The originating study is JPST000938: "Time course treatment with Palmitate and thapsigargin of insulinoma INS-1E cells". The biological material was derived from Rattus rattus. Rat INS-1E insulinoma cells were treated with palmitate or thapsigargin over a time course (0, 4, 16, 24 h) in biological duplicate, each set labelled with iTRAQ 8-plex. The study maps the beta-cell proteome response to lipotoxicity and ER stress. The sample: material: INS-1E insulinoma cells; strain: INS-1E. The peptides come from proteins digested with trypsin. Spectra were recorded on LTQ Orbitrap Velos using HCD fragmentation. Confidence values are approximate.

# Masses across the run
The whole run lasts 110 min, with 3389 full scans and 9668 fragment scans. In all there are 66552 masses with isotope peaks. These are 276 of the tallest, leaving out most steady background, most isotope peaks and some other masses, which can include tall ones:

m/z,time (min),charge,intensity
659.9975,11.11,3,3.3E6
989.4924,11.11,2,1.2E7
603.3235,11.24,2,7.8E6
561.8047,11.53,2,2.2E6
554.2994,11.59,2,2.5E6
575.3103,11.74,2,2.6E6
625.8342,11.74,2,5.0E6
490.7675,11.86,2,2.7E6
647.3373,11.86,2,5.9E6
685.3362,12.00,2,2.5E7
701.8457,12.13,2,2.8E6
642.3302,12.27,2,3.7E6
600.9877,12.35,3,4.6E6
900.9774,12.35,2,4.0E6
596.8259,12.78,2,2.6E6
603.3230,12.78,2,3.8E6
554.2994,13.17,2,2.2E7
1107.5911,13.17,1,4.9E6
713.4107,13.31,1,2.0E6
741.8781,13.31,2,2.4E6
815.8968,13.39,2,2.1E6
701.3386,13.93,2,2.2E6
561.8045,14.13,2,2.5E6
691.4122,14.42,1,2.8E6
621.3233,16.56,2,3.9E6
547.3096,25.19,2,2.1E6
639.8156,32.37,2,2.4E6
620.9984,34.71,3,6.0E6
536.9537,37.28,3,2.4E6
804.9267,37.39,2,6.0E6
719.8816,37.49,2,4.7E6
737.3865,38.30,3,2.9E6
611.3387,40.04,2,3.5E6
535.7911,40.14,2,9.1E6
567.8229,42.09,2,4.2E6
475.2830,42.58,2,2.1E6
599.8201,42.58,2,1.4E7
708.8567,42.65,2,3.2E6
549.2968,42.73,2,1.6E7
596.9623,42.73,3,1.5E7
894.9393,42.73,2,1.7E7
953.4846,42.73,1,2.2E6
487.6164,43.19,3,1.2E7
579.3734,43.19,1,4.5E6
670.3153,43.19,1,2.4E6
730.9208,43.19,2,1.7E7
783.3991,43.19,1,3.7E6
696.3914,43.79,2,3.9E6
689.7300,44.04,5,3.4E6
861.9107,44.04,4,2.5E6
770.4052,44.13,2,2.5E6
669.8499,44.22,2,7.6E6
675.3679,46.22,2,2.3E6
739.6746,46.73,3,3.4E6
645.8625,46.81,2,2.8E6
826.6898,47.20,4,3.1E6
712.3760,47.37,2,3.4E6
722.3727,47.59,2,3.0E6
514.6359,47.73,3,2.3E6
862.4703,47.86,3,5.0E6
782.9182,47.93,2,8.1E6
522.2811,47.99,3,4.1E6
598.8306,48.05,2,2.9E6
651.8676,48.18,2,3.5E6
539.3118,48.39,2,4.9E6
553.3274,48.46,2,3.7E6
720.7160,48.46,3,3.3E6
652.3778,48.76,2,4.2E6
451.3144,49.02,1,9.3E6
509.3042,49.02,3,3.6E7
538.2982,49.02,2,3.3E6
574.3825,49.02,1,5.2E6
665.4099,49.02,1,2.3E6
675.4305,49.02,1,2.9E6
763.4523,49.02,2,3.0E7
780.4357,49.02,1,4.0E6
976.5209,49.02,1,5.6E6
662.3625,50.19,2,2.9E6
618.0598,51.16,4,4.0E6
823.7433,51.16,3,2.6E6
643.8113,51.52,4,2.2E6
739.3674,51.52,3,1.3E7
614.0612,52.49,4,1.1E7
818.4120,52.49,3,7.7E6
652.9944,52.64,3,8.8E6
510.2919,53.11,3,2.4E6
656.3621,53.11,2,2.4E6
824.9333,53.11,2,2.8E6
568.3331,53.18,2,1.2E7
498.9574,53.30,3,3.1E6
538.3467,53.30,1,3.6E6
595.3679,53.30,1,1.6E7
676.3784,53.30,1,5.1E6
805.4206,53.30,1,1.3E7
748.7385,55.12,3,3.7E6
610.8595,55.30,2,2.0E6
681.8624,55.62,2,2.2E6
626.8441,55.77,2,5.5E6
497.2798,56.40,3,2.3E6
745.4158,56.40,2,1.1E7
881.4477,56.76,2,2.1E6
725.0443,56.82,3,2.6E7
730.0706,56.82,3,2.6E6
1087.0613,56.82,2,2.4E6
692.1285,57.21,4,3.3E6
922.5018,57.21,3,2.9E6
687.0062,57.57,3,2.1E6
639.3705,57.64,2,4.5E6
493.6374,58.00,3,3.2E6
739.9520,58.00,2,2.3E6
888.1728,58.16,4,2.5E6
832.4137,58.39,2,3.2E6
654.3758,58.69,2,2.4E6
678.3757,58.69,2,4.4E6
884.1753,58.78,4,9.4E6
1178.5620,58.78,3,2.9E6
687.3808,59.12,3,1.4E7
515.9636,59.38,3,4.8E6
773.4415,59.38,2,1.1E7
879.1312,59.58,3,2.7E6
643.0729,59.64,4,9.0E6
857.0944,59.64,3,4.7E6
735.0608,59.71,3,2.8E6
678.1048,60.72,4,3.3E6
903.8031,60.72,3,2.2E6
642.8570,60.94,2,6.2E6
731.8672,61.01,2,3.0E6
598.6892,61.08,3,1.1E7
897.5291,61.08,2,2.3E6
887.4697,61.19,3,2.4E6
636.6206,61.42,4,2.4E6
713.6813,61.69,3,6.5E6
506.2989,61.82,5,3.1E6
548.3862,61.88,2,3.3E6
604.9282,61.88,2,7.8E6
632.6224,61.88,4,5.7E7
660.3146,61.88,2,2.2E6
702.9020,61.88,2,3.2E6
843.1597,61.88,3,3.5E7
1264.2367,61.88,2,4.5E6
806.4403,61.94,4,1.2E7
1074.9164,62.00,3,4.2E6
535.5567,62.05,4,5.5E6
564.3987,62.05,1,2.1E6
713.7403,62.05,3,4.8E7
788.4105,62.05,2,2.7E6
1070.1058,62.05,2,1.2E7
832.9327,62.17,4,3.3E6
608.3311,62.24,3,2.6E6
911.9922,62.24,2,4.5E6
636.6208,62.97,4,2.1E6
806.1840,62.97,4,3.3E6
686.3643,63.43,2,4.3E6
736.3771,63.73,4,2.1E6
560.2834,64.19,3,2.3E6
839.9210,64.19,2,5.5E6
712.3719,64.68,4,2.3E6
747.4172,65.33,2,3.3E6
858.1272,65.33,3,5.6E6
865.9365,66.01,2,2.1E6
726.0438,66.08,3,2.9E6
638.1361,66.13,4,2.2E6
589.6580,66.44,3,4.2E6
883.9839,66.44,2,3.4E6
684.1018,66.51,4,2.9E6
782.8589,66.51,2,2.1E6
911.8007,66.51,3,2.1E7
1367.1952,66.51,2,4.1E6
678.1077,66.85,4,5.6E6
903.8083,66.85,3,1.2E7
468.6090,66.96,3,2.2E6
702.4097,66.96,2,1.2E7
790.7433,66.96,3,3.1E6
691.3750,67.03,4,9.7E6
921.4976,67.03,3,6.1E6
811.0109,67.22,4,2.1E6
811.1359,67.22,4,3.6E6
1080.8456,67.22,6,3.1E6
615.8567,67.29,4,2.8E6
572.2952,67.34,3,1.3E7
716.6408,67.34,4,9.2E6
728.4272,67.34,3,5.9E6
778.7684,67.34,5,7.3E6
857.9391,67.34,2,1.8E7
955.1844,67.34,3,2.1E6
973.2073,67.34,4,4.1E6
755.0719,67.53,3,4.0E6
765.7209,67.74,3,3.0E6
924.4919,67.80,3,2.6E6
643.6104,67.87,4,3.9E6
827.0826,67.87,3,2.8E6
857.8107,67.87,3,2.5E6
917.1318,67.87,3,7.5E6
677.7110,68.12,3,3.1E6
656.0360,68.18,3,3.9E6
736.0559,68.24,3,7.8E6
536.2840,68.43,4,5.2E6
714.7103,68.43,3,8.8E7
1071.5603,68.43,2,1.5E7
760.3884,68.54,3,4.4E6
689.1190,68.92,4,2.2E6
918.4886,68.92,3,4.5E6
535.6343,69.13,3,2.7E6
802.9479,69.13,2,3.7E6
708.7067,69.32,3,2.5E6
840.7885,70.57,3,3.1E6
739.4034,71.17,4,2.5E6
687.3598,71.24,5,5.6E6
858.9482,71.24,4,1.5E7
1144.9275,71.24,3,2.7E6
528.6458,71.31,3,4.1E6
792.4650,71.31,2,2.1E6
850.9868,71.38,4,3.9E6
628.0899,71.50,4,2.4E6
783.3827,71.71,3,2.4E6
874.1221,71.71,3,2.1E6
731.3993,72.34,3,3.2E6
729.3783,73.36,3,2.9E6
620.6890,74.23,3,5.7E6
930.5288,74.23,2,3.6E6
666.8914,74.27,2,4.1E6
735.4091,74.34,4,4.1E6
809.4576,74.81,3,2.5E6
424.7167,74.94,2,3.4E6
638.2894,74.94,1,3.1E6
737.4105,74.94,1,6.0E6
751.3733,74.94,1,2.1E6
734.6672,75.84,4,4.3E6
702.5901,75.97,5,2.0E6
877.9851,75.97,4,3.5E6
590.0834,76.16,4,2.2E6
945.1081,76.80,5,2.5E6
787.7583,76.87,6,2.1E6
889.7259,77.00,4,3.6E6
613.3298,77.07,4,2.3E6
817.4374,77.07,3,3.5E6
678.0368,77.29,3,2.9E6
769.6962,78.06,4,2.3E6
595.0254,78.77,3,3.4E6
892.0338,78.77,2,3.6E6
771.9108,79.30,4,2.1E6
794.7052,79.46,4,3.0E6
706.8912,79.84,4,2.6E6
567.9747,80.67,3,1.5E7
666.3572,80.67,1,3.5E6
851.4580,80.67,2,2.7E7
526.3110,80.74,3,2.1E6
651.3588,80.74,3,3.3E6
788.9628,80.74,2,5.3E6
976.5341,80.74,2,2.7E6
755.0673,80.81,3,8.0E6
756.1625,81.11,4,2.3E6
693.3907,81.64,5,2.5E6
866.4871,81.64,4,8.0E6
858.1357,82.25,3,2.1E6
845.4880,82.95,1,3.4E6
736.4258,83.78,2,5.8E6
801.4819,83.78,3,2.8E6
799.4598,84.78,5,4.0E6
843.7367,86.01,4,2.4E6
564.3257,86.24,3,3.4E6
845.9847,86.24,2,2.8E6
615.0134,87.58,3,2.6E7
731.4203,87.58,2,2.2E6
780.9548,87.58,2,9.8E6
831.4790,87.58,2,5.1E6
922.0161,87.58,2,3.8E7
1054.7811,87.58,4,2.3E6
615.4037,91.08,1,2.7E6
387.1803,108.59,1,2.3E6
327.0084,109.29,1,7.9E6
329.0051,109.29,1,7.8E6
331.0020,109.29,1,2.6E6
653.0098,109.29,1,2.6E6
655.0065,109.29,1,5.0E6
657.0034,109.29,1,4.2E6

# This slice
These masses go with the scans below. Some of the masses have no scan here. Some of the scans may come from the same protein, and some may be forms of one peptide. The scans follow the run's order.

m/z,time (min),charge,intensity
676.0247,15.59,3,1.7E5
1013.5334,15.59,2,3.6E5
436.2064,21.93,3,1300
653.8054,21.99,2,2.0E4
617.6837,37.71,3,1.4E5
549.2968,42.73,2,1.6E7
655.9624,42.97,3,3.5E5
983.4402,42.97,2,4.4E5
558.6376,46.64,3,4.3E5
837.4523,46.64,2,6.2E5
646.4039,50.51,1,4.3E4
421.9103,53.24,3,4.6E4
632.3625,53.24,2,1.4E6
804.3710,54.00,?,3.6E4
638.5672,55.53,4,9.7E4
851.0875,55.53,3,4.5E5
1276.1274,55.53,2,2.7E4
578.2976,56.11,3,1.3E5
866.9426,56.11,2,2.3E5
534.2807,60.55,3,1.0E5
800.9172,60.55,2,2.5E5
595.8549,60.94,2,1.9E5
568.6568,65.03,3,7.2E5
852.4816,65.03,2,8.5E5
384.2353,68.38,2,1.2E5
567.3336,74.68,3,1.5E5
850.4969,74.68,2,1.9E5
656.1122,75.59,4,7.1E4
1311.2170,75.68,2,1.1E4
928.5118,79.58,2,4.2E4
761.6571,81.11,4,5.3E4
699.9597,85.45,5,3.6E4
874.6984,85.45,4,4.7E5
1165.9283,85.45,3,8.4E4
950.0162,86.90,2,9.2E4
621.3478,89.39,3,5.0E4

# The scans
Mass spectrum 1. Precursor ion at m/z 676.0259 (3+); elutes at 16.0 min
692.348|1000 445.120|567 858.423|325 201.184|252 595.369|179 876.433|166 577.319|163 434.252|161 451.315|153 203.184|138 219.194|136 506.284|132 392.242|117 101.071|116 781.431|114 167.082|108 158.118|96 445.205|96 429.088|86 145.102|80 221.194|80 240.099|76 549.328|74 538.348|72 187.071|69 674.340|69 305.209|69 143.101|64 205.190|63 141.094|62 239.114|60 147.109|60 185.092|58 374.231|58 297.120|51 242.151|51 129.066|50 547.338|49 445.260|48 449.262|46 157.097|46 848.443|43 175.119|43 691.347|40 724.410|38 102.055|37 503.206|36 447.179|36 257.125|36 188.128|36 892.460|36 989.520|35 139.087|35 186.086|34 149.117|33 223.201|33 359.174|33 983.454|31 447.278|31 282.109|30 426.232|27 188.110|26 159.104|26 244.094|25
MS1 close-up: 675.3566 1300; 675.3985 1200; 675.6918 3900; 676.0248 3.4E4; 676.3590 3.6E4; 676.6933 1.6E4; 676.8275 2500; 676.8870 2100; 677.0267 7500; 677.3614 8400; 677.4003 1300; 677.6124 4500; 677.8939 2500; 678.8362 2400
Candidates, best first:
1. [iTRAQ8plex]-SGGADPSLQQGEGSK[iTRAQ8plex] (confidence 99%)
From: Signal recognition particle 19 kDa protein (Srp19, A0A8I6AFH8, Rattus norvegicus)
Explained peaks:
451.315 y1+
538.348 y2+
595.369 y3+
724.410 y4+
781.431 y5+
392.242 b1+
449.262 b2+
506.284 b3+
577.319 b4+
692.348 b5+
876.433 b7+
989.520 b8+
892.460 y6-NH3+
674.340 b5-H2O+
858.423 b7-H2O+
549.328 a4+
848.443 a7+
129.066 internal GA
157.097 internal PS-CO
167.082 internal PS-H2O
185.092 internal PS
186.086 internal QG
187.071 internal AD
242.151 internal LQ
244.094 internal GAD
257.125 internal QQ
426.232 internal PSLQ
101.071 imm(Q)
102.055 imm(E)
305.209 tag ion

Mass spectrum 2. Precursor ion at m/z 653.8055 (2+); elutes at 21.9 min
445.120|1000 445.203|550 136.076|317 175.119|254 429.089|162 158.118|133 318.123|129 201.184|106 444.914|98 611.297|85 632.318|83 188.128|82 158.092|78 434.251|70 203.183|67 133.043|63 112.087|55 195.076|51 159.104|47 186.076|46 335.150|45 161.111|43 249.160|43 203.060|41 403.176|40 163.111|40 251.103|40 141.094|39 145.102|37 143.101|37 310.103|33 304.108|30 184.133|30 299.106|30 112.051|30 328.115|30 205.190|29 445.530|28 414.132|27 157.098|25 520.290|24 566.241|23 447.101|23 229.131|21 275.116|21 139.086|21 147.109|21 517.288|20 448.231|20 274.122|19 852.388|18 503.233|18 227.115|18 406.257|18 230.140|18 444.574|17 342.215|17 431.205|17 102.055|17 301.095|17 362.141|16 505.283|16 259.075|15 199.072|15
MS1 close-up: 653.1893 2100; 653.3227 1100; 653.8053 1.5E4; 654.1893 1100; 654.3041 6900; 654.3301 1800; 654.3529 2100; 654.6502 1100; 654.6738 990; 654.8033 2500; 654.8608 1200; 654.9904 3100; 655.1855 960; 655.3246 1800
Candidates, best first:
1. [iTRAQ8plex]-EM[Oxidation]DYIC[Carbamidomethyl]R (confidence 95%)
From: Complex I assembly factor TIMMDC1, mitochondrial (Timmdc1, Q6AY94, Rattus norvegicus)
Explained peaks:
175.119 y1+
335.150 y2+
448.231 y3+
611.297 y4+
434.251 b1+
158.092 y1-NH3+
318.123 y2-NH3+
431.205 y3-NH3+
517.288 b2-CH4SO+
632.318 b3-CH4SO+
406.257 a1+
102.055 imm(E)
112.087 imm(R-NH3)
133.043 imm(C(cam))
136.076 imm(Y)

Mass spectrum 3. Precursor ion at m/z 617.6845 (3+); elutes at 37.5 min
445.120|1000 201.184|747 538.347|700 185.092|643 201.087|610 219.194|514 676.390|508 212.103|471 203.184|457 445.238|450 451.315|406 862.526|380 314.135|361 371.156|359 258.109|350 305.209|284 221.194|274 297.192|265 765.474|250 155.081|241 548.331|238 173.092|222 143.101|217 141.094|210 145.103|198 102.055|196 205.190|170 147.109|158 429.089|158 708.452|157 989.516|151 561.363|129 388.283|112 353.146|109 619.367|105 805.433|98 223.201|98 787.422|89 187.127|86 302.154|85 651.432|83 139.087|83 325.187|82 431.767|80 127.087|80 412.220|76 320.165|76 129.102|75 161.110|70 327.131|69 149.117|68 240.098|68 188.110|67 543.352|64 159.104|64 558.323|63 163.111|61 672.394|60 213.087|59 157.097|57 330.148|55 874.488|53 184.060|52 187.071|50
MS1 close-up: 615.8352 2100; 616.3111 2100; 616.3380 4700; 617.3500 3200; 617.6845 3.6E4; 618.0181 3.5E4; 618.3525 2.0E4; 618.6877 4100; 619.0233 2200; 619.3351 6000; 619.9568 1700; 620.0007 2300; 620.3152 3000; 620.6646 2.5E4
Candidates, best first:
1. [Acetyl]-AAEGAK[iTRAQ8plex]DPGGLSK[iTRAQ8plex] (confidence 99%)
From: Structural maintenance of chromosomes flexible hinge domain containing 1 (Smchd1, A0A8I6GAU4, Rattus norvegicus)
Explained peaks:
451.315 y1+
538.347 y2+
651.432 y3+
708.452 y4+
765.474 y5+
862.526 y6+
431.767 y6++
185.092 b2+
314.135 b3+
371.156 b4+
874.488 b6+
989.516 b7+
353.146 b4-H2O+
157.097 a2+
212.103 internal PGG
240.098 internal AEG-H2O
258.109 internal AEG
325.187 internal PGGL
327.131 internal DPGG
412.220 internal PGGLS
561.363 internal GAK[iTRAQ8plex]
619.367 internal AK[iTRAQ8plex]D
676.390 internal GAK[iTRAQ8plex]D
102.055 imm(E)
305.209 tag ion

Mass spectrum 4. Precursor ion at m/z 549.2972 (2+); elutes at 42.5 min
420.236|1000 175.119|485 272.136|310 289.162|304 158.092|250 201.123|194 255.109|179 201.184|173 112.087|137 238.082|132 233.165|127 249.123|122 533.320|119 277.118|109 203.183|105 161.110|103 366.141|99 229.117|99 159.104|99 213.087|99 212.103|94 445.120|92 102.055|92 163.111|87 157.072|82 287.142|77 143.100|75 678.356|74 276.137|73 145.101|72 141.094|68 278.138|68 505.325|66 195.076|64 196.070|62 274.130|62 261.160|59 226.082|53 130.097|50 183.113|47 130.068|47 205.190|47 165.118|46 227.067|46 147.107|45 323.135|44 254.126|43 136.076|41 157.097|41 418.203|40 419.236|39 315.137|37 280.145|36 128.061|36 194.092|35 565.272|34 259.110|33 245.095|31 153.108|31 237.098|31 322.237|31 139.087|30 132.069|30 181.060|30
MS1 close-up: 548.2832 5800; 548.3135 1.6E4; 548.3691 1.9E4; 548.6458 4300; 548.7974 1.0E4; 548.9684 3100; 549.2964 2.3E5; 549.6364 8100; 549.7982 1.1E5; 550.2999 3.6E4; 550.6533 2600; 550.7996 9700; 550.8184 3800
Candidates, best first: no reliable match

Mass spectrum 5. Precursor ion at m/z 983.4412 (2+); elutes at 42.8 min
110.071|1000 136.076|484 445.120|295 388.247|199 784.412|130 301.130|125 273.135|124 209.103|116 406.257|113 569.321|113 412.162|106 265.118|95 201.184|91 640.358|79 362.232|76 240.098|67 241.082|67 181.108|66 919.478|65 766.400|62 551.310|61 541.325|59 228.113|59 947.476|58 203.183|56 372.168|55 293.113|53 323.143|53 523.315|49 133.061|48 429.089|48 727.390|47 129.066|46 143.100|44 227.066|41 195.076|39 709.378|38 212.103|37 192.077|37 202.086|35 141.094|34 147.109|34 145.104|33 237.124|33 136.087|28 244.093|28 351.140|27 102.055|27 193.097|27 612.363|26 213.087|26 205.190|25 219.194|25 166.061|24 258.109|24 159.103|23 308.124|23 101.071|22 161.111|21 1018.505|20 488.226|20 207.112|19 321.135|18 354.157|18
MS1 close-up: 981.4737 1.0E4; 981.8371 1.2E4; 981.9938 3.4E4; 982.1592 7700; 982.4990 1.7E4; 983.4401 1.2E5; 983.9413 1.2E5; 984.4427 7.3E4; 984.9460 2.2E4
Candidates, best first:
1. [iTRAQ8plex]-TYASGYAHYEEQEN (confidence 99%)
From: Zinc finger protein 330 (Zfp330, D3ZSN4, Rattus norvegicus)
Explained peaks:
133.061 y1+
406.257 b1+
569.321 b2+
640.358 b3+
727.390 b4+
784.412 b5+
947.476 b6+
1018.505 b7+
244.093 y2-H2O+
551.310 b2-H2O+
709.378 b4-H2O+
766.400 b5-H2O+
541.325 a2+
612.363 a3+
919.478 a6+
181.108 internal AH-CO
209.103 internal AH
240.098 internal EQ-H2O
258.109 internal EQ
265.118 internal YE-CO
273.135 internal HY-CO
293.113 internal YE
301.130 internal HY
308.124 internal SGY
372.168 internal YAH
101.071 imm(Q)
102.055 imm(E)
110.071 imm(H)
136.076 imm(Y)

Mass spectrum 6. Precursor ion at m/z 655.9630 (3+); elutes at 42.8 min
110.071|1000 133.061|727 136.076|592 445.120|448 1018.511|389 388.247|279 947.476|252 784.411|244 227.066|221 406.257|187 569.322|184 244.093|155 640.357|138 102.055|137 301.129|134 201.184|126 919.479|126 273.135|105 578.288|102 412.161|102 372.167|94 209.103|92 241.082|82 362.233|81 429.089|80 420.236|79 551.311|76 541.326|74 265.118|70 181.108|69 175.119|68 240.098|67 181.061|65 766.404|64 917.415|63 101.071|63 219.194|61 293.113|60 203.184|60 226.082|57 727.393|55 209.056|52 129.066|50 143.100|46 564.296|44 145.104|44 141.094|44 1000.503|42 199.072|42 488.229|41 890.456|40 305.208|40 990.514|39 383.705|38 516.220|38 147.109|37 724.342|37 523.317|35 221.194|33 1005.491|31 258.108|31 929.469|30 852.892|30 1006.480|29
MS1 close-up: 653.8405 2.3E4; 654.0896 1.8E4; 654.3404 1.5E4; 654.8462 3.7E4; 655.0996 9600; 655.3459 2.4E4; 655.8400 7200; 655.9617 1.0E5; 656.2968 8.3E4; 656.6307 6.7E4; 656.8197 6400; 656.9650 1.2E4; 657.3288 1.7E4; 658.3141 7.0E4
Same neutral mass as scan 5, at another charge and at about the same time. The peaks in common include that scan's b1+, b2+, b3+, b4+, b5+, b6+, b7+ and y1+.
Candidates, best first:
1. [iTRAQ8plex]-TYASGYAHYEEQEN (confidence 99%)
From: Zinc finger protein 330 (Zfp330, D3ZSN4, Rattus norvegicus)
Explained peaks:
133.061 y1+
406.257 b1+
569.322 b2+
640.357 b3+
727.393 b4+
784.411 b5+
947.476 b6+
1018.511 b7+
578.288 b8++
724.342 b10++
852.892 b12++
917.415 b13++
244.093 y2-H2O+
551.311 b2-H2O+
766.404 b5-H2O+
929.469 b6-H2O+
1000.503 b7-H2O+
541.326 a2+
919.479 a6+
990.514 a7+
181.108 internal AH-CO
209.103 internal AH
240.098 internal EQ-H2O
258.108 internal EQ
265.118 internal YE-CO
273.135 internal HY-CO
293.113 internal YE
301.129 internal HY
372.167 internal YAH
101.071 imm(Q)
102.055 imm(E)
110.071 imm(H)
136.076 imm(Y)
305.208 tag ion

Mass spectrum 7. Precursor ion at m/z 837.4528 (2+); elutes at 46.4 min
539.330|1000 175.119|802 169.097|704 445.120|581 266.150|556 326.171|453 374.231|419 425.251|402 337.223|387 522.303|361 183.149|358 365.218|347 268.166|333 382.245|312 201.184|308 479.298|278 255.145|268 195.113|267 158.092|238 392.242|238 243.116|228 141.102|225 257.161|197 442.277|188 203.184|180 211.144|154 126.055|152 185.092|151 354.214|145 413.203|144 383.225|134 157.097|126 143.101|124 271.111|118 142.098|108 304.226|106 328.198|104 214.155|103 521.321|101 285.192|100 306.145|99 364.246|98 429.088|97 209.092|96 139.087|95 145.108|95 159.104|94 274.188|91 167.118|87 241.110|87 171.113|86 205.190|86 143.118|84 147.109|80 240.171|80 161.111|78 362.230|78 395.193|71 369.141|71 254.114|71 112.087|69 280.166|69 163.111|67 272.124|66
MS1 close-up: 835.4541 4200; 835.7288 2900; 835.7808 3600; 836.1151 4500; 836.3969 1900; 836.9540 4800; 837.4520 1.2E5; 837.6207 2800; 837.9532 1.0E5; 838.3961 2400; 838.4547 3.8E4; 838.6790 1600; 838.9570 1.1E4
Candidates, best first:
1. [iTRAQ8plex]-SPLDSTTEPPAVR (confidence 90%)
From: SEC24 homolog C, COPII coat complex component (Sec24c, A0A0G2K626, Rattus norvegicus)
Explained peaks:
175.119 y1+
274.188 y2+
442.277 y4+
539.330 y5+
392.242 b1+
158.092 y1-NH3+
257.161 y2-NH3+
328.198 y3-NH3+
425.251 y4-NH3+
522.303 y5-NH3+
364.246 a1+
266.150 internal PPA
268.166 internal PAV
326.171 internal PLD
365.218 internal PPAV
395.193 internal EPPA
413.203 internal PLDS
112.087 imm(R-NH3)

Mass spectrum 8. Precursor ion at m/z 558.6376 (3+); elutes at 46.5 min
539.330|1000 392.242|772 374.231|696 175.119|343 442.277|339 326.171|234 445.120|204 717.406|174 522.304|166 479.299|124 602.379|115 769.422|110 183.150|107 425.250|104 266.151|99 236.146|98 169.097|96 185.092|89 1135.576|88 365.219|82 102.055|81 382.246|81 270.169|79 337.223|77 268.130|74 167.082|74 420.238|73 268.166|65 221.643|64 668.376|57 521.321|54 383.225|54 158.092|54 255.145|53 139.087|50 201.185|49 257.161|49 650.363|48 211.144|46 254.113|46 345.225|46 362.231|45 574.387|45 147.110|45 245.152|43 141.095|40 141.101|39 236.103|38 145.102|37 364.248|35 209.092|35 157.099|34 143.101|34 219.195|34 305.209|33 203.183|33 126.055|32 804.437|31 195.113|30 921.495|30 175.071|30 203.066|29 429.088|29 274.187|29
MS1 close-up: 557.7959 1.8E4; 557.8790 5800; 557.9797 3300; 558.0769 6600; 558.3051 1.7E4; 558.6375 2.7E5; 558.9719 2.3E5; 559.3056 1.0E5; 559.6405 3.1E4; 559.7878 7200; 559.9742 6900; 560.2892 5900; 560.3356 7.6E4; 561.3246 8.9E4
Same neutral mass as scan 7, in a different charge state and at about the same time. Recurring here: scan 7's b1+, y1+, y2+, y4+ and y5+.
Candidates, best first:
1. [iTRAQ8plex]-SPLDSTTEPPAVR (confidence 99%)
From: SEC24 homolog C, COPII coat complex component (Sec24c, A0A0G2K626, Rattus norvegicus)
Explained peaks:
175.119 y1+
274.187 y2+
345.225 y3+
442.277 y4+
221.643 y4++
539.330 y5+
270.169 y5++
668.376 y6+
769.422 y7+
392.242 b1+
602.379 b3+
717.406 b4+
804.437 b5+
1135.576 b8+
158.092 y1-NH3+
257.161 y2-NH3+
425.250 y4-NH3+
522.304 y5-NH3+
650.363 y6-H2O+
326.171 y6-NH3++
364.248 a1+
574.387 a3+
141.101 internal PA-CO
169.097 internal PA
175.071 internal DS-CO
183.150 internal PL-CO
195.113 internal PP
203.066 internal DS
211.144 internal PL
266.151 internal PPA
268.166 internal PAV
365.219 internal PPAV
102.055 imm(E)
305.209 tag ion

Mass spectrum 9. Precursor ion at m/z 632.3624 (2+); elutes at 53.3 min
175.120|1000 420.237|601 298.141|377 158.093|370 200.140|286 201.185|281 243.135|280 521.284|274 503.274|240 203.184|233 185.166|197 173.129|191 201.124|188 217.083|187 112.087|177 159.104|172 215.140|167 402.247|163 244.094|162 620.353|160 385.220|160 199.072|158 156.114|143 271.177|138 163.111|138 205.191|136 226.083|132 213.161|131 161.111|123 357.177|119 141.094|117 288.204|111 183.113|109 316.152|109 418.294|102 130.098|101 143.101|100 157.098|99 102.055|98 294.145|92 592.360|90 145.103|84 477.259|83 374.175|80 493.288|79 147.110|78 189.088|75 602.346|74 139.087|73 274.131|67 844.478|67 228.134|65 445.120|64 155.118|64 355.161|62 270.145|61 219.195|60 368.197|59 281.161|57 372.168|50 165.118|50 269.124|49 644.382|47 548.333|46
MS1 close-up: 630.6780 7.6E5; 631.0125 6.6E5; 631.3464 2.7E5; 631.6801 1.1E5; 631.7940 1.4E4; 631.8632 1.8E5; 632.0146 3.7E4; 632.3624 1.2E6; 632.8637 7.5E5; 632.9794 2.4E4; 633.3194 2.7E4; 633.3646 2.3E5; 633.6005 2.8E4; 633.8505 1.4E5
Candidates, best first:
1. [iTRAQ8plex]-DTVIENLR (confidence 99%)
From: General vesicular transport factor p115 (Uso1, P41542, Rattus norvegicus)
Explained peaks:
175.120 y1+
288.204 y2+
402.247 y3+
644.382 y5+
844.478 y7+
420.237 b1+
521.284 b2+
620.353 b3+
158.093 y1-NH3+
271.177 y2-NH3+
385.220 y3-NH3+
503.274 b2-H2O+
602.346 b3-H2O+
493.288 a2+
592.360 a3+
357.177 internal IEN
102.055 imm(E)
112.087 imm(R-NH3)

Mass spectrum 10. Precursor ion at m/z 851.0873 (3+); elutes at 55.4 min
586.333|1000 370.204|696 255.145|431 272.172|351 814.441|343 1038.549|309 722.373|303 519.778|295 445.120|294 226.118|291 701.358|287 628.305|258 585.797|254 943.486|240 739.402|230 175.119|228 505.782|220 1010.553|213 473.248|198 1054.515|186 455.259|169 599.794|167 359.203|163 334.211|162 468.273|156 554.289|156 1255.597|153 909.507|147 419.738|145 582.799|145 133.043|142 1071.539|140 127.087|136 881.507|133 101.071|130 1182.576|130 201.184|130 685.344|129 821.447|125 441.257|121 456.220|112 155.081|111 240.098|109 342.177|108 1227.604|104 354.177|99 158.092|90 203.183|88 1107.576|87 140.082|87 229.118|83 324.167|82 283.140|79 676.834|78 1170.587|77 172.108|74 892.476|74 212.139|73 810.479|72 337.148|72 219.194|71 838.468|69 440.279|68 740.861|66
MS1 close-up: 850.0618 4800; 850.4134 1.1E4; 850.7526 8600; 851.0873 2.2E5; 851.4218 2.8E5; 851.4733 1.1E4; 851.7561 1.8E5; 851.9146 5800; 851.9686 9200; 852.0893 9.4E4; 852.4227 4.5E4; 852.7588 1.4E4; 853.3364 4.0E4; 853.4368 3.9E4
Candidates, best first:
1. [iTRAQ8plex]-YRDVAEC[Carbamidomethyl]GPQQELDLNSPR (confidence 99%)
From: Mini-chromosome maintenance complex-binding protein (Mcmbp, B1H268, Rattus norvegicus)
Explained peaks:
175.119 y1+
272.172 y2+
359.203 y3+
473.248 y4+
586.333 y5+
701.358 y6+
814.441 y7+
943.486 y8+
1071.539 y9+
468.273 b1+
739.402 b3+
370.204 b3++
838.468 b4+
419.738 b4++
909.507 b5+
455.259 b5++
1038.549 b6+
519.778 b6++
599.794 b7++
1255.597 b8+
628.305 b8++
676.834 b9++
740.861 b10++
158.092 y1-NH3+
255.145 y2-NH3+
342.177 y3-NH3+
456.220 y4-NH3+
1054.515 y9-NH3+
1182.576 y10-NH3+
722.373 b3-NH3+
821.447 b4-NH3+
892.476 b5-NH3+
440.279 a1+
810.479 a4+
881.507 a5+
1010.553 a6+
1227.604 a8+
127.087 internal GP-CO
155.081 internal GP
226.118 internal PQ
229.118 internal LD
283.140 internal GPQ
354.177 internal PQQ
101.071 imm(Q)
133.043 imm(C(cam))

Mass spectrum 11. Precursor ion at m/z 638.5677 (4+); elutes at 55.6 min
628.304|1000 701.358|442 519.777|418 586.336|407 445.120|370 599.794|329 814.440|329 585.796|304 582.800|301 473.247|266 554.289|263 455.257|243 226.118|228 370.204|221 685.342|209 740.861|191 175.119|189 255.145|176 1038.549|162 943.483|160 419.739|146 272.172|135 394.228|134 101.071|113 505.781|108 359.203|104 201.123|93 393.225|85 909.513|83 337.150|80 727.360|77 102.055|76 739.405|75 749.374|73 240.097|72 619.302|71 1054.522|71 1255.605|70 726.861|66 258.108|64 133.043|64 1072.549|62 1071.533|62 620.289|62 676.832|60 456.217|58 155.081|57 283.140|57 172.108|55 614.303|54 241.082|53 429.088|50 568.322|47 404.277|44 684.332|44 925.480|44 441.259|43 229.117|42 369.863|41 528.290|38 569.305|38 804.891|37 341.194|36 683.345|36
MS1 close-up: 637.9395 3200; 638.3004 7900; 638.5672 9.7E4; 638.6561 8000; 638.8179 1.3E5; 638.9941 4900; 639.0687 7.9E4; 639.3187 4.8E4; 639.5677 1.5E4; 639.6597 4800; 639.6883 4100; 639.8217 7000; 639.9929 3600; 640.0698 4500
Same neutral mass as scan 10, in a different charge state and at about the same time. Shared peaks include scan 10's y2+, y3+, y4+, y5+, y6+, y7+, y8+ and y9+.
Candidates, best first:
1. [iTRAQ8plex]-YRDVAEC[Carbamidomethyl]GPQQELDLNSPR (confidence 99%)
From: Mini-chromosome maintenance complex-binding protein (Mcmbp, B1H268, Rattus norvegicus)
Explained peaks:
175.119 y1+
272.172 y2+
359.203 y3+
473.247 y4+
586.336 y5+
701.358 y6+
814.440 y7+
943.483 y8+
1071.533 y9+
739.405 b3+
370.204 b3++
419.739 b4++
909.513 b5+
455.257 b5++
1038.549 b6+
519.777 b6++
599.794 b7++
1255.605 b8+
628.304 b8++
676.832 b9++
740.861 b10++
804.891 b11++
255.145 y2-NH3+
341.194 y3-H2O+
456.217 y4-NH3+
568.322 y5-H2O+
569.305 y5-NH3+
683.345 y6-H2O+
684.332 y6-NH3+
925.480 y8-H2O+
1054.522 y9-NH3+
619.302 b8-H2O++
155.081 internal GP
201.123 internal LD-CO
226.118 internal PQ
229.117 internal LD
240.097 internal QE-H2O
258.108 internal QE
283.140 internal GPQ
101.071 imm(Q)
102.055 imm(E)
133.043 imm(C(cam))
1072.549 y9+ isotope

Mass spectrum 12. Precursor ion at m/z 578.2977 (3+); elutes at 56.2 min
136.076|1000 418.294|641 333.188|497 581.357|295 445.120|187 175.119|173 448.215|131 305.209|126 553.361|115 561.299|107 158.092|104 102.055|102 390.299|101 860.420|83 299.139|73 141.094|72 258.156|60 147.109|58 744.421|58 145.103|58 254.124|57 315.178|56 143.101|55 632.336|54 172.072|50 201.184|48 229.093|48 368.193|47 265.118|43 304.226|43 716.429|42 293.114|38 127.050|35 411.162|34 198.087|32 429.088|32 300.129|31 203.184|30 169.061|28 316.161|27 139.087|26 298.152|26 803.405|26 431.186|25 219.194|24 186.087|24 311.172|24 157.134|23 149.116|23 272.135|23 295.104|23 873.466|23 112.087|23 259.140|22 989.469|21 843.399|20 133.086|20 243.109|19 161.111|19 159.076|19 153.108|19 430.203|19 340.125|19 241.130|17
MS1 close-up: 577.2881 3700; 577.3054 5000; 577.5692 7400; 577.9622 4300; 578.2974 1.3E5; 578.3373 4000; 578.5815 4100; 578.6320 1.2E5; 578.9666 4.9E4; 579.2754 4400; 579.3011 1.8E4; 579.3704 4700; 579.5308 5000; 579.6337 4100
Candidates, best first:
1. [iTRAQ8plex]-IYYEGGNALDGTR (confidence 99%)
From: Zinc finger protein 62 (Zfp62, A0A8I6GD67, Rattus norvegicus)
Explained peaks:
175.119 y1+
333.188 y3+
448.215 y4+
561.299 y5+
632.336 y6+
803.405 y8+
860.420 y9+
989.469 y10+
418.294 b1+
581.357 b2+
744.421 b3+
873.466 b4+
158.092 y1-NH3+
258.156 y2-H2O+
259.140 y2-NH3+
315.178 y3-H2O+
316.161 y3-NH3+
430.203 y4-H2O+
431.186 y4-NH3+
843.399 y9-NH3+
390.299 a1+
553.361 a2+
716.429 a3+
159.076 internal GT
172.072 internal GN
186.087 internal NA
229.093 internal GGN
243.109 internal GNA
265.118 internal YE-CO
293.114 internal YE
300.129 internal GGNA
102.055 imm(E)
112.087 imm(R-NH3)
136.076 imm(Y)
305.209 tag ion

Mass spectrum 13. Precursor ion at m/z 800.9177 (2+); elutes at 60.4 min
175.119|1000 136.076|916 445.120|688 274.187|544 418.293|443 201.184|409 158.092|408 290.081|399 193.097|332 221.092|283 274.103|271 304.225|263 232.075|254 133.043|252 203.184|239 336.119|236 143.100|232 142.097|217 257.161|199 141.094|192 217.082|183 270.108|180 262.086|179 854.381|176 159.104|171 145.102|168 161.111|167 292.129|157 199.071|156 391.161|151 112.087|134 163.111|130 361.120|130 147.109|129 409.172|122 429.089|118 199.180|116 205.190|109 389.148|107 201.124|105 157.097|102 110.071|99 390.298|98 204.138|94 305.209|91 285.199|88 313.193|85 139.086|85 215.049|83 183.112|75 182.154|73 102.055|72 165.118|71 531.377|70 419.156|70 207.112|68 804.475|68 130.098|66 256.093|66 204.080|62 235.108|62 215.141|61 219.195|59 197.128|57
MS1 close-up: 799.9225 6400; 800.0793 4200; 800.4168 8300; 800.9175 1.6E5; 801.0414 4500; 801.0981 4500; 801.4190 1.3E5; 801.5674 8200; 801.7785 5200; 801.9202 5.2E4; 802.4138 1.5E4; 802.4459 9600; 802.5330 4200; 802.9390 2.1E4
Candidates, best first:
1. [iTRAQ8plex]-LLTDGYAC[Carbamidomethyl]EVR (confidence 99%)
From: NF-kappa-B-repressing factor (Nkrf, A0A0U1RRZ3, Rattus norvegicus)
Explained peaks:
175.119 y1+
274.187 y2+
854.381 y7+
418.293 b1+
531.377 b2+
804.475 b5+
158.092 y1-NH3+
257.161 y2-NH3+
390.298 a1+
256.093 internal TDG-H2O
274.103 internal TDG
292.129 internal GYA
336.119 internal DGY
361.120 internal AC[Carbamidomethyl]E
389.148 internal C[Carbamidomethyl]EV
102.055 imm(E)
112.087 imm(R-NH3)
133.043 imm(C(cam))
136.076 imm(Y)
305.209 tag ion

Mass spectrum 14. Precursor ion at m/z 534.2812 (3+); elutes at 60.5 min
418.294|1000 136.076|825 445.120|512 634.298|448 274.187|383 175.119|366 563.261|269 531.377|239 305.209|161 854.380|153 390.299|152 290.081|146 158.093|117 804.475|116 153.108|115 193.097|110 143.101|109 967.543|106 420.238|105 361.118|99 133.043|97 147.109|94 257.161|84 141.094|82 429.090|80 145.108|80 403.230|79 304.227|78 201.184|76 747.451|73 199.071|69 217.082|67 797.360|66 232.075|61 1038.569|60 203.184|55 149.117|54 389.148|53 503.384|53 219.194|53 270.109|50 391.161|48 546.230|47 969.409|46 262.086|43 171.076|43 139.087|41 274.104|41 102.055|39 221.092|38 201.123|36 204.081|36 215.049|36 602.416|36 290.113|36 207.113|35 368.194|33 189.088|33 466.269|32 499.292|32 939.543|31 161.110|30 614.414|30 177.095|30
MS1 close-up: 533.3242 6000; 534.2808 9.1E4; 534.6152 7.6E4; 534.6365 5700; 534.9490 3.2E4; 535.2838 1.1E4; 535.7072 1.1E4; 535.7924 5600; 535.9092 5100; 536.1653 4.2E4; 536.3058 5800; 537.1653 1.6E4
Same neutral mass as scan 13, at another charge and at about the same time. Recurring here: that scan's b1+, b2+, b5+, y1+, y2+ and y7+.
Candidates, best first:
1. [iTRAQ8plex]-LLTDGYAC[Carbamidomethyl]EVR (confidence 99%)
From: NF-kappa-B-repressing factor (Nkrf, A0A0U1RRZ3, Rattus norvegicus)
Explained peaks:
175.119 y1+
274.187 y2+
403.230 y3+
563.261 y4+
634.298 y5+
797.360 y6+
854.380 y7+
969.409 y8+
418.294 b1+
531.377 b2+
747.451 b4+
804.475 b5+
967.543 b6+
1038.569 b7+
158.093 y1-NH3+
257.161 y2-NH3+
546.230 y4-NH3+
614.414 b3-H2O+
390.299 a1+
503.384 a2+
939.543 a6+
189.088 internal TD-CO
193.097 internal GY-CO
199.071 internal TD-H2O
204.081 internal AC[Carbamidomethyl]-CO
217.082 internal TD
221.092 internal GY
232.075 internal AC[Carbamidomethyl]
262.086 internal C[Carbamidomethyl]E-CO
274.104 internal TDG
290.081 internal C[Carbamidomethyl]E
361.118 internal AC[Carbamidomethyl]E
389.148 internal C[Carbamidomethyl]EV
102.055 imm(E)
133.043 imm(C(cam))
136.076 imm(Y)
305.209 tag ion

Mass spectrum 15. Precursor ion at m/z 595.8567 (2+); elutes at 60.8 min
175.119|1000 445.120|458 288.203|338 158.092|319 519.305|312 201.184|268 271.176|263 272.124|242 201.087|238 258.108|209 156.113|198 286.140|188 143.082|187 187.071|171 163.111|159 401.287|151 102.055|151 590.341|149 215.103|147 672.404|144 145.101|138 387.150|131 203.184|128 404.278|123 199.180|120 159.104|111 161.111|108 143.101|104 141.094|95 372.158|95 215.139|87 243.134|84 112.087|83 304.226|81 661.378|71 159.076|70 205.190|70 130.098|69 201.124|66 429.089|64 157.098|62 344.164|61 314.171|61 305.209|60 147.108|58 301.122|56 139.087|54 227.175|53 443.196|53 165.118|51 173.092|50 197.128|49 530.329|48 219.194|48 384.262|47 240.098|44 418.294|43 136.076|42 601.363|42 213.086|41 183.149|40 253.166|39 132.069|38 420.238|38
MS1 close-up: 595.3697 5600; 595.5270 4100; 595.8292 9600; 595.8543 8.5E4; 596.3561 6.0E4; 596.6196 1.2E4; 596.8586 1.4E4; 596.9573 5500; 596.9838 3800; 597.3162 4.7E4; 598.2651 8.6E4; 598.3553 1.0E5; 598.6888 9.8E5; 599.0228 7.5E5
Candidates, best first:
1. [iTRAQ8plex]-VDAAELLR (confidence 99%)
From: Nucleoporin 160 (Nup160, D3ZBL6, Rattus norvegicus)
Explained peaks:
175.119 y1+
288.203 y2+
401.287 y3+
530.329 y4+
601.363 y5+
672.404 y6+
404.278 b1+
519.305 b2+
590.341 b3+
661.378 b4+
158.092 y1-NH3+
271.176 y2-NH3+
384.262 y3-NH3+
258.108 internal DAA
272.124 internal AAE
314.171 internal AEL
387.150 internal DAAE
102.055 imm(E)
112.087 imm(R-NH3)
305.209 tag ion

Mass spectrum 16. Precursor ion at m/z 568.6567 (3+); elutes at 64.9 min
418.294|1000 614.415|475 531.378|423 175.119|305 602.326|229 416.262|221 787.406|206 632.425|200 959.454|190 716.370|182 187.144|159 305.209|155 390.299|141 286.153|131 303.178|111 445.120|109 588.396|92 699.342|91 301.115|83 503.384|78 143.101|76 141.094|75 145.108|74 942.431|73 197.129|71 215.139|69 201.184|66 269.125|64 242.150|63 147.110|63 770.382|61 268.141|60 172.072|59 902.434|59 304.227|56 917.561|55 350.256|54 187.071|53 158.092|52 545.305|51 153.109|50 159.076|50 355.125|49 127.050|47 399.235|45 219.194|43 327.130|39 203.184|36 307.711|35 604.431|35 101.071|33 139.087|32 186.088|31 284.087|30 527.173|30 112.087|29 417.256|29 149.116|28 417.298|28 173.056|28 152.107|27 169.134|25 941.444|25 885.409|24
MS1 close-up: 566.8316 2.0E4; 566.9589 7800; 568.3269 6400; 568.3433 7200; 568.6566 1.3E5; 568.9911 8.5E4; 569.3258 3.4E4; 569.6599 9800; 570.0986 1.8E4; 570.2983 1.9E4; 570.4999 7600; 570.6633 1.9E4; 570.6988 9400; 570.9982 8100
Candidates, best first:
1. [iTRAQ8plex]-LLTIGDANGEIQR (confidence 99%)
From: Histone-arginine methyltransferase CARM1 (Carm1, Q4AE70, Rattus norvegicus)
Explained peaks:
175.119 y1+
303.178 y2+
416.262 y3+
545.305 y4+
602.326 y5+
716.370 y6+
787.406 y7+
902.434 y8+
959.454 y9+
418.294 b1+
531.378 b2+
632.425 b3+
917.561 b6+
158.092 y1-NH3+
286.153 y2-NH3+
399.235 y3-NH3+
699.342 y6-NH3+
770.382 y7-NH3+
885.409 y8-NH3+
941.444 y9-H2O+
942.431 y9-NH3+
614.415 b3-H2O+
390.299 a1+
503.384 a2+
604.431 a3+
159.076 internal DA-CO
172.072 internal NG
173.056 internal GD
186.088 internal AN
187.071 internal DA
187.144 internal LT-CO
197.129 internal LT-H2O
215.139 internal LT
242.150 internal IQ
301.115 internal DAN
101.071 imm(Q)
112.087 imm(R-NH3)
305.209 tag ion

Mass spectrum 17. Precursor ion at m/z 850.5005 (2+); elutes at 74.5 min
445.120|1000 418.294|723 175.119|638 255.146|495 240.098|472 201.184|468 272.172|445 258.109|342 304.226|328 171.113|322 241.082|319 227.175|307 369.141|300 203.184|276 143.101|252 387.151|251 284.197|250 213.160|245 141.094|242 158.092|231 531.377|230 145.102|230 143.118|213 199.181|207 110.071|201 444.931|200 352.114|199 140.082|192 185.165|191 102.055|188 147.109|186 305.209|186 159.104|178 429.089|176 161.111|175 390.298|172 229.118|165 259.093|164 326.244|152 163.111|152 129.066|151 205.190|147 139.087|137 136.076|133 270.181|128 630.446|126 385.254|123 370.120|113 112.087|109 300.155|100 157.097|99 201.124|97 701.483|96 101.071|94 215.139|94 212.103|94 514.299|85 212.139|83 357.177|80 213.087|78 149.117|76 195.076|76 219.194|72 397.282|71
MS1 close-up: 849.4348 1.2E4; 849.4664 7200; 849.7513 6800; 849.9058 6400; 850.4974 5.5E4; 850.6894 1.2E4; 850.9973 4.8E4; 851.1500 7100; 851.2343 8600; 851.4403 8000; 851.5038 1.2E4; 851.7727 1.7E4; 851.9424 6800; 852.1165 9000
Candidates, best first:
1. [iTRAQ8plex]-LIVAVEQEEIPR (confidence 99%)
From: L-2-hydroxyglutarate dehydrogenase, mitochondrial (L2hgdh, D3ZVS2, Rattus norvegicus)
Explained peaks:
175.119 y1+
272.172 y2+
385.254 y3+
514.299 y4+
418.294 b1+
531.377 b2+
630.446 b3+
701.483 b4+
158.092 y1-NH3+
255.146 y2-NH3+
390.298 a1+
270.181 internal VAV
284.197 internal IVA
300.155 internal AVE
357.177 internal VEQ
369.141 internal EQE-H2O
387.151 internal EQE
101.071 imm(Q)
102.055 imm(E)
112.087 imm(R-NH3)
305.209 tag ion

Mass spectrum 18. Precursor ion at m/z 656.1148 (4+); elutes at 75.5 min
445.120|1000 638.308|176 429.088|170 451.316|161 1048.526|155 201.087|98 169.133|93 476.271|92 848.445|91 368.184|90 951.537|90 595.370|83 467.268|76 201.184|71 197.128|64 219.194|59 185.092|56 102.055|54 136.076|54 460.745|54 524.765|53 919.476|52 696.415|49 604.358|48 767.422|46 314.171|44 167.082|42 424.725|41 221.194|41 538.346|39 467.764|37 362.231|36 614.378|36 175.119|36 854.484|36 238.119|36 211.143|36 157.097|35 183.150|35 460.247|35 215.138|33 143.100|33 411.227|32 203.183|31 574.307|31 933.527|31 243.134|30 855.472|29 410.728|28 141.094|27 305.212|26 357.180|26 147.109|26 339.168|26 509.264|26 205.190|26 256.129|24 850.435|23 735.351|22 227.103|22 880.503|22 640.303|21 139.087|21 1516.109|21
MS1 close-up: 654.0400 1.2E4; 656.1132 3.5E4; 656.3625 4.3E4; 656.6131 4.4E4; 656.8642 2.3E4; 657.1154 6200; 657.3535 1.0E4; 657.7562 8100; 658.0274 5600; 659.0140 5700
Candidates, best first:
1. [iTRAQ8plex]-GM[Oxidation]EPLAELAELPVPSATGSK[iTRAQ8plex] (confidence 99%)
From: DNA-directed RNA polymerase I subunit RPA34 (Polr1g, A6J8M5, Rattus norvegicus)
Explained peaks:
451.316 y1+
538.346 y2+
595.370 y3+
696.415 y4+
854.484 y6+
951.537 y7+
476.271 y7++
362.231 b1+
509.264 b2+
638.308 b3+
848.445 b5+
919.476 b6+
1048.526 b7+
933.527 y7-H2O+
467.268 y7-H2O++
574.307 b3-CH4SO+
855.472 b6-CH4SO+
238.119 internal PSA-H2O
256.129 internal PSA
314.171 internal LAE
357.180 internal PSAT
411.227 internal EPLA
102.055 imm(E)
305.212 tag ion
467.764 y7-H2O++ isotope

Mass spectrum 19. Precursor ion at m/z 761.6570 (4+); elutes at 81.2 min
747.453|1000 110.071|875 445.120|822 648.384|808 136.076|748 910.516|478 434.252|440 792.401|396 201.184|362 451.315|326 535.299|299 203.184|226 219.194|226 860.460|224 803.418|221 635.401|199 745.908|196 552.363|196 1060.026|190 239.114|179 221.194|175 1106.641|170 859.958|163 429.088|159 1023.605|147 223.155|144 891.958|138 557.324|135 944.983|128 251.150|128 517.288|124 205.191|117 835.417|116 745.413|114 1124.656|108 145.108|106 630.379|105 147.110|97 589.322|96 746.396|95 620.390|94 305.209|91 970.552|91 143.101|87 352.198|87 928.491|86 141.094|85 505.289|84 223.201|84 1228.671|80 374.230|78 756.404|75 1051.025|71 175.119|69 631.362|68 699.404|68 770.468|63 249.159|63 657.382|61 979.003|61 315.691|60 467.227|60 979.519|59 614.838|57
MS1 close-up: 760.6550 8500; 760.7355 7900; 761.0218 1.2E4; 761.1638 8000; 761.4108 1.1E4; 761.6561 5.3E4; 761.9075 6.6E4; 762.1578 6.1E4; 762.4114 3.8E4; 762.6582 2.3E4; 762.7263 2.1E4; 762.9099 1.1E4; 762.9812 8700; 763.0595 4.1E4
Candidates, best first:
1. [iTRAQ8plex]-ETLVYLTHLDYVDTEIIM[Oxidation]TK[iTRAQ8plex], carrying a sodium ion in place of a proton (+21.982 Da) at an undetermined site (confidence 90%)
From: Exportin-1 (Xpo1, Q80U96, Rattus norvegicus)
Explained peaks:
451.315 y1+
552.363 y2+
699.404 y3+
835.417 y11++
891.958 y12++
434.252 b1+
535.299 b2+
648.384 b3+
747.453 b4+
910.516 b5+
1023.605 b6+
1124.656 b7+
631.362 b8++
756.404 b10++
944.983 b13++
1060.026 b15++
635.401 y3-CH4SO+
803.418 y11-CH4SO++
859.958 y12-CH4SO++
517.288 b2-H2O+
630.379 b3-H2O+
1106.641 b7-H2O+
1051.025 b15-H2O++
620.390 a3+
223.155 internal HL-CO
239.114 internal TH
251.150 internal HL
352.198 internal LTH
110.071 imm(H)
136.076 imm(Y)
305.209 tag ion
860.460 y12-CH4SO++ isotope

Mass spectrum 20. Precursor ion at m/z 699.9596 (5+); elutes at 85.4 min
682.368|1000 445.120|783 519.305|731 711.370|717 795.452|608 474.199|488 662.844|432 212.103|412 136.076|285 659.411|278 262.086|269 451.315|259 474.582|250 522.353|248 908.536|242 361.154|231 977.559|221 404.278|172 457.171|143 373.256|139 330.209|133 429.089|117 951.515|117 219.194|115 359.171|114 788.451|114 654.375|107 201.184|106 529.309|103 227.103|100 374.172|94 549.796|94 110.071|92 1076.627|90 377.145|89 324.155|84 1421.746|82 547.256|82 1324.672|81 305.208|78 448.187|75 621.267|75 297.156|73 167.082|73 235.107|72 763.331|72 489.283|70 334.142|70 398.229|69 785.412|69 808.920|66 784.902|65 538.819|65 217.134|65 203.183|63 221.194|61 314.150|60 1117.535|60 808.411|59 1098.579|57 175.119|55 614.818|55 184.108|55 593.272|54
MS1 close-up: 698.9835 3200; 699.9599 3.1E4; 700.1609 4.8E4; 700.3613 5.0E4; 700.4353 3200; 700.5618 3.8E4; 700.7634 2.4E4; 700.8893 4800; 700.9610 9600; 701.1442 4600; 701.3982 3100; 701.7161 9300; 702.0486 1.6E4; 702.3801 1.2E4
Candidates, best first:
1. [iTRAQ8plex]-VDYILSVM[Oxidation]NVPNFDFPPEFYEHAK[iTRAQ8plex] (confidence 99%)
From: Guanine nucleotide-binding protein G(s) subunit alpha isoforms XLas (Gnas, Q63803, Rattus norvegicus)
Explained peaks:
451.315 y1+
522.353 y2+
659.411 y3+
330.209 y3++
788.451 y4+
951.515 y5+
1098.579 y6+
549.796 y6++
1324.672 y8+
662.844 y8++
711.370 y9++
474.582 y9+++
784.902 y10++
404.278 b1+
519.305 b2+
682.368 b3+
795.452 b4+
908.536 b5+
977.559 b6-H2O+
1076.627 b7-H2O+
654.375 a3+
184.108 internal PN-CO
212.103 internal PN
227.103 internal PE
262.086 internal M[Oxidation]N
324.155 internal PPE
334.142 internal SVM[Oxidation]
359.171 internal PNF
361.154 internal VM[Oxidation]N
374.172 internal PEF
377.145 internal NFD
448.187 internal SVM[Oxidation]N
474.199 internal PNFD
621.267 internal PNFDF
763.331 internal PPEFYE
110.071 imm(H)
136.076 imm(Y)
305.208 tag ion
785.412 y10++ isotope

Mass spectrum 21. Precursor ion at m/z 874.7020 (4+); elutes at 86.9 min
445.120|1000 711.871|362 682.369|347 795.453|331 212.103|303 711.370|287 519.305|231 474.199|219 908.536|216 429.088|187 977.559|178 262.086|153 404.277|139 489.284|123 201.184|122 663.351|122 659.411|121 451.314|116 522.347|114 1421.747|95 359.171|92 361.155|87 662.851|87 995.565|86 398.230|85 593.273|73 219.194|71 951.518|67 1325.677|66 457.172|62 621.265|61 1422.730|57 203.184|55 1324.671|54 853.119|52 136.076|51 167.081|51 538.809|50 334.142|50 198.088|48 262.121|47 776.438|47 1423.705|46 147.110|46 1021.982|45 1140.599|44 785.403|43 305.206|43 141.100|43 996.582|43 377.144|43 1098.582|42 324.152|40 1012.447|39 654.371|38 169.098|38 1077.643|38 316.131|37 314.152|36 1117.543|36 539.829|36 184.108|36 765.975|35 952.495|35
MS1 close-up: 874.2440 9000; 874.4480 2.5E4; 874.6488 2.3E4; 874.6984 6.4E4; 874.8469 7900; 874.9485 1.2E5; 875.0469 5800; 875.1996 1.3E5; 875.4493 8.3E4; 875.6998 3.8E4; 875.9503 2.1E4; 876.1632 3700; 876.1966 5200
Same neutral mass as scan 20, in a different charge state, but 2 min later. Recurring here: that scan's y1+, y2+, y3+, y5+, y6+, y8+, y8++ and y9++.
Candidates, best first:
1. [iTRAQ8plex]-VDYILSVM[Oxidation]NVPNFDFPPEFYEHAK[iTRAQ8plex] (confidence 99%)
From: Guanine nucleotide-binding protein G(s) subunit alpha isoforms XLas (Gnas, Q63803, Rattus norvegicus)
Explained peaks:
451.314 y1+
522.347 y2+
659.411 y3+
951.518 y5+
1098.582 y6+
1324.671 y8+
662.851 y8++
1421.747 y9+
711.370 y9++
404.277 b1+
519.305 b2+
682.369 b3+
795.453 b4+
908.536 b5+
995.565 b6+
977.559 b6-H2O+
654.371 a3+
316.131 internal SVM[Oxidation]-H2O
324.152 internal PPE
334.142 internal SVM[Oxidation]
359.171 internal PNF
361.155 internal VM[Oxidation]N
377.144 internal NFD
474.199 internal PNFD
621.265 internal PNFDF
136.076 imm(Y)
305.206 tag ion
663.351 y8++ isotope
711.871 y9++ isotope
996.582 b6+ isotope
1325.677 y8+ isotope
1422.730 y9+ isotope

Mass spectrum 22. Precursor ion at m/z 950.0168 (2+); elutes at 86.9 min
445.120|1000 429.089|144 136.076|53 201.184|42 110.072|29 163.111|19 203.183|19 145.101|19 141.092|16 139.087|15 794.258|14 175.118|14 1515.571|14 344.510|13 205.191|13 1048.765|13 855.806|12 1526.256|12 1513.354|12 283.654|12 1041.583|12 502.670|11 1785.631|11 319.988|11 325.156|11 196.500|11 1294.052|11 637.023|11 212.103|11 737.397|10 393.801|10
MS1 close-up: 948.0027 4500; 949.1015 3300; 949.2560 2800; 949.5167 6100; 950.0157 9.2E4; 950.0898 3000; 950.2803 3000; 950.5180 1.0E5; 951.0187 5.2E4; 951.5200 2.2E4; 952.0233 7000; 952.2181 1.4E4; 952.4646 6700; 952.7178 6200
Candidates, best first: not identified

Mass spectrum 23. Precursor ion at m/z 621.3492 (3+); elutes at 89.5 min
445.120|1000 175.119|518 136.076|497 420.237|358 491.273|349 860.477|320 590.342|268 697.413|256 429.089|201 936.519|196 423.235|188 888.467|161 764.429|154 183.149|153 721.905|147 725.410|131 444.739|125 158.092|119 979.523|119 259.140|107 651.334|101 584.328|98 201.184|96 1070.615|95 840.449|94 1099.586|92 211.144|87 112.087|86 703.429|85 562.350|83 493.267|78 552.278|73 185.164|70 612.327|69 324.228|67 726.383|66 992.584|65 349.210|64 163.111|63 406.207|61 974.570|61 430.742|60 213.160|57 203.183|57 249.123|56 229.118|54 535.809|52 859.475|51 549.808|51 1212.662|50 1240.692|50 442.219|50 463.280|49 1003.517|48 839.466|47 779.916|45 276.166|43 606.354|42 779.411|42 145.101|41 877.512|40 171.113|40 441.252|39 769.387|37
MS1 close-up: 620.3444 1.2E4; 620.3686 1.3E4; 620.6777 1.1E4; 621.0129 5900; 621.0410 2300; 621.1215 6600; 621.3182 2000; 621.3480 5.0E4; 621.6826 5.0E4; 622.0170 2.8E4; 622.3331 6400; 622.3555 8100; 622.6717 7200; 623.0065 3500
Candidates, best first: unknown

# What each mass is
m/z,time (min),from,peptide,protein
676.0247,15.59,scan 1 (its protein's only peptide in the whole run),[iTRAQ8plex]-SGGADPSLQQGEGSK[iTRAQ8plex],Srp19 (rests on one peptide)
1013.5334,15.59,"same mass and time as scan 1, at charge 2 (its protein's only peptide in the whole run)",[iTRAQ8plex]-SGGADPSLQQGEGSK[iTRAQ8plex],Srp19 (rests on one peptide)
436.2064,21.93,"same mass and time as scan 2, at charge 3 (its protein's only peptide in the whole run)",[iTRAQ8plex]-EM[Oxidation]DYIC[Carbamidomethyl]R,Timmdc1 (rests on one peptide)
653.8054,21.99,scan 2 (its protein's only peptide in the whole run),[iTRAQ8plex]-EM[Oxidation]DYIC[Carbamidomethyl]R,Timmdc1 (rests on one peptide)
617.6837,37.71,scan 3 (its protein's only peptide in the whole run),[Acetyl]-AAEGAK[iTRAQ8plex]DPGGLSK[iTRAQ8plex],Smchd1 (rests on one peptide)
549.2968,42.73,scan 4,no label,-
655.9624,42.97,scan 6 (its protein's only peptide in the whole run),[iTRAQ8plex]-TYASGYAHYEEQEN,Zfp330 (rests on one peptide)
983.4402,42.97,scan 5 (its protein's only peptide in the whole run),[iTRAQ8plex]-TYASGYAHYEEQEN,Zfp330 (rests on one peptide)
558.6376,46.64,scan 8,[iTRAQ8plex]-SPLDSTTEPPAVR,Sec24c
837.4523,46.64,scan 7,[iTRAQ8plex]-SPLDSTTEPPAVR,Sec24c
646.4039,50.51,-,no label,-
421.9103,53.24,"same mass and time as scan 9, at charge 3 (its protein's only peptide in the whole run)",[iTRAQ8plex]-DTVIENLR,Uso1 (rests on one peptide)
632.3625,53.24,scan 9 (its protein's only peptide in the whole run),[iTRAQ8plex]-DTVIENLR,Uso1 (rests on one peptide)
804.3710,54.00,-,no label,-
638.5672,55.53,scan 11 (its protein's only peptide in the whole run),[iTRAQ8plex]-YRDVAEC[Carbamidomethyl]GPQQELDLNSPR,Mcmbp (rests on one peptide)
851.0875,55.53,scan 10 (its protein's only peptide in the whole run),[iTRAQ8plex]-YRDVAEC[Carbamidomethyl]GPQQELDLNSPR,Mcmbp (rests on one peptide)
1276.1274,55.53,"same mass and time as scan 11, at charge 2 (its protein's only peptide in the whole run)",[iTRAQ8plex]-YRDVAEC[Carbamidomethyl]GPQQELDLNSPR,Mcmbp (rests on one peptide)
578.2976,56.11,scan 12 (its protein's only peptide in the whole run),[iTRAQ8plex]-IYYEGGNALDGTR,Zfp62 (rests on one peptide)
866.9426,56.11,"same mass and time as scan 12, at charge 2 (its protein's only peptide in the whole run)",[iTRAQ8plex]-IYYEGGNALDGTR,Zfp62 (rests on one peptide)
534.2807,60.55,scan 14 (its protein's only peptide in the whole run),[iTRAQ8plex]-LLTDGYAC[Carbamidomethyl]EVR,Nkrf (rests on one peptide)
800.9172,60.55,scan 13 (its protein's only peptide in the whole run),[iTRAQ8plex]-LLTDGYAC[Carbamidomethyl]EVR,Nkrf (rests on one peptide)
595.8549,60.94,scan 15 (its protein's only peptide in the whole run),[iTRAQ8plex]-VDAAELLR,Nup160 (rests on one peptide)
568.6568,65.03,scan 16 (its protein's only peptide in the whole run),[iTRAQ8plex]-LLTIGDANGEIQR,Carm1 (rests on one peptide)
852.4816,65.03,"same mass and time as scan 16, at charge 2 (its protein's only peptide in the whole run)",[iTRAQ8plex]-LLTIGDANGEIQR,Carm1 (rests on one peptide)
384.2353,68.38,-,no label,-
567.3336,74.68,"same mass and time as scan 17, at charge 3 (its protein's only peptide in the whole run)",[iTRAQ8plex]-LIVAVEQEEIPR,L2hgdh (rests on one peptide)
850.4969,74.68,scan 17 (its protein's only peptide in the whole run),[iTRAQ8plex]-LIVAVEQEEIPR,L2hgdh (rests on one peptide)
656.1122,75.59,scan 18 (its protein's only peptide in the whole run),[iTRAQ8plex]-GM[Oxidation]EPLAELAELPVPSATGSK[iTRAQ8plex],Polr1g (rests on one peptide)
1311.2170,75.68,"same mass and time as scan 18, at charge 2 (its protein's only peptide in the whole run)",[iTRAQ8plex]-GM[Oxidation]EPLAELAELPVPSATGSK[iTRAQ8plex],Polr1g (rests on one peptide)
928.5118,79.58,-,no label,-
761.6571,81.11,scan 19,"[iTRAQ8plex]-ETLVYLTHLDYVDTEIIM[Oxidation]TK[iTRAQ8plex] and a sodium ion in place of a proton (+21.982 Da), position not fixed by the fragments",Xpo1
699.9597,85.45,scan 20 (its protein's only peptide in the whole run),[iTRAQ8plex]-VDYILSVM[Oxidation]NVPNFDFPPEFYEHAK[iTRAQ8plex],Gnas (rests on one peptide)
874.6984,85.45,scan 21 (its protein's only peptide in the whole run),[iTRAQ8plex]-VDYILSVM[Oxidation]NVPNFDFPPEFYEHAK[iTRAQ8plex],Gnas (rests on one peptide)
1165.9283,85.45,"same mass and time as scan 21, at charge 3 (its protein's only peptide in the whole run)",[iTRAQ8plex]-VDYILSVM[Oxidation]NVPNFDFPPEFYEHAK[iTRAQ8plex],Gnas (rests on one peptide)
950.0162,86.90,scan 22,no label,-
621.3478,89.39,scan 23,no label,-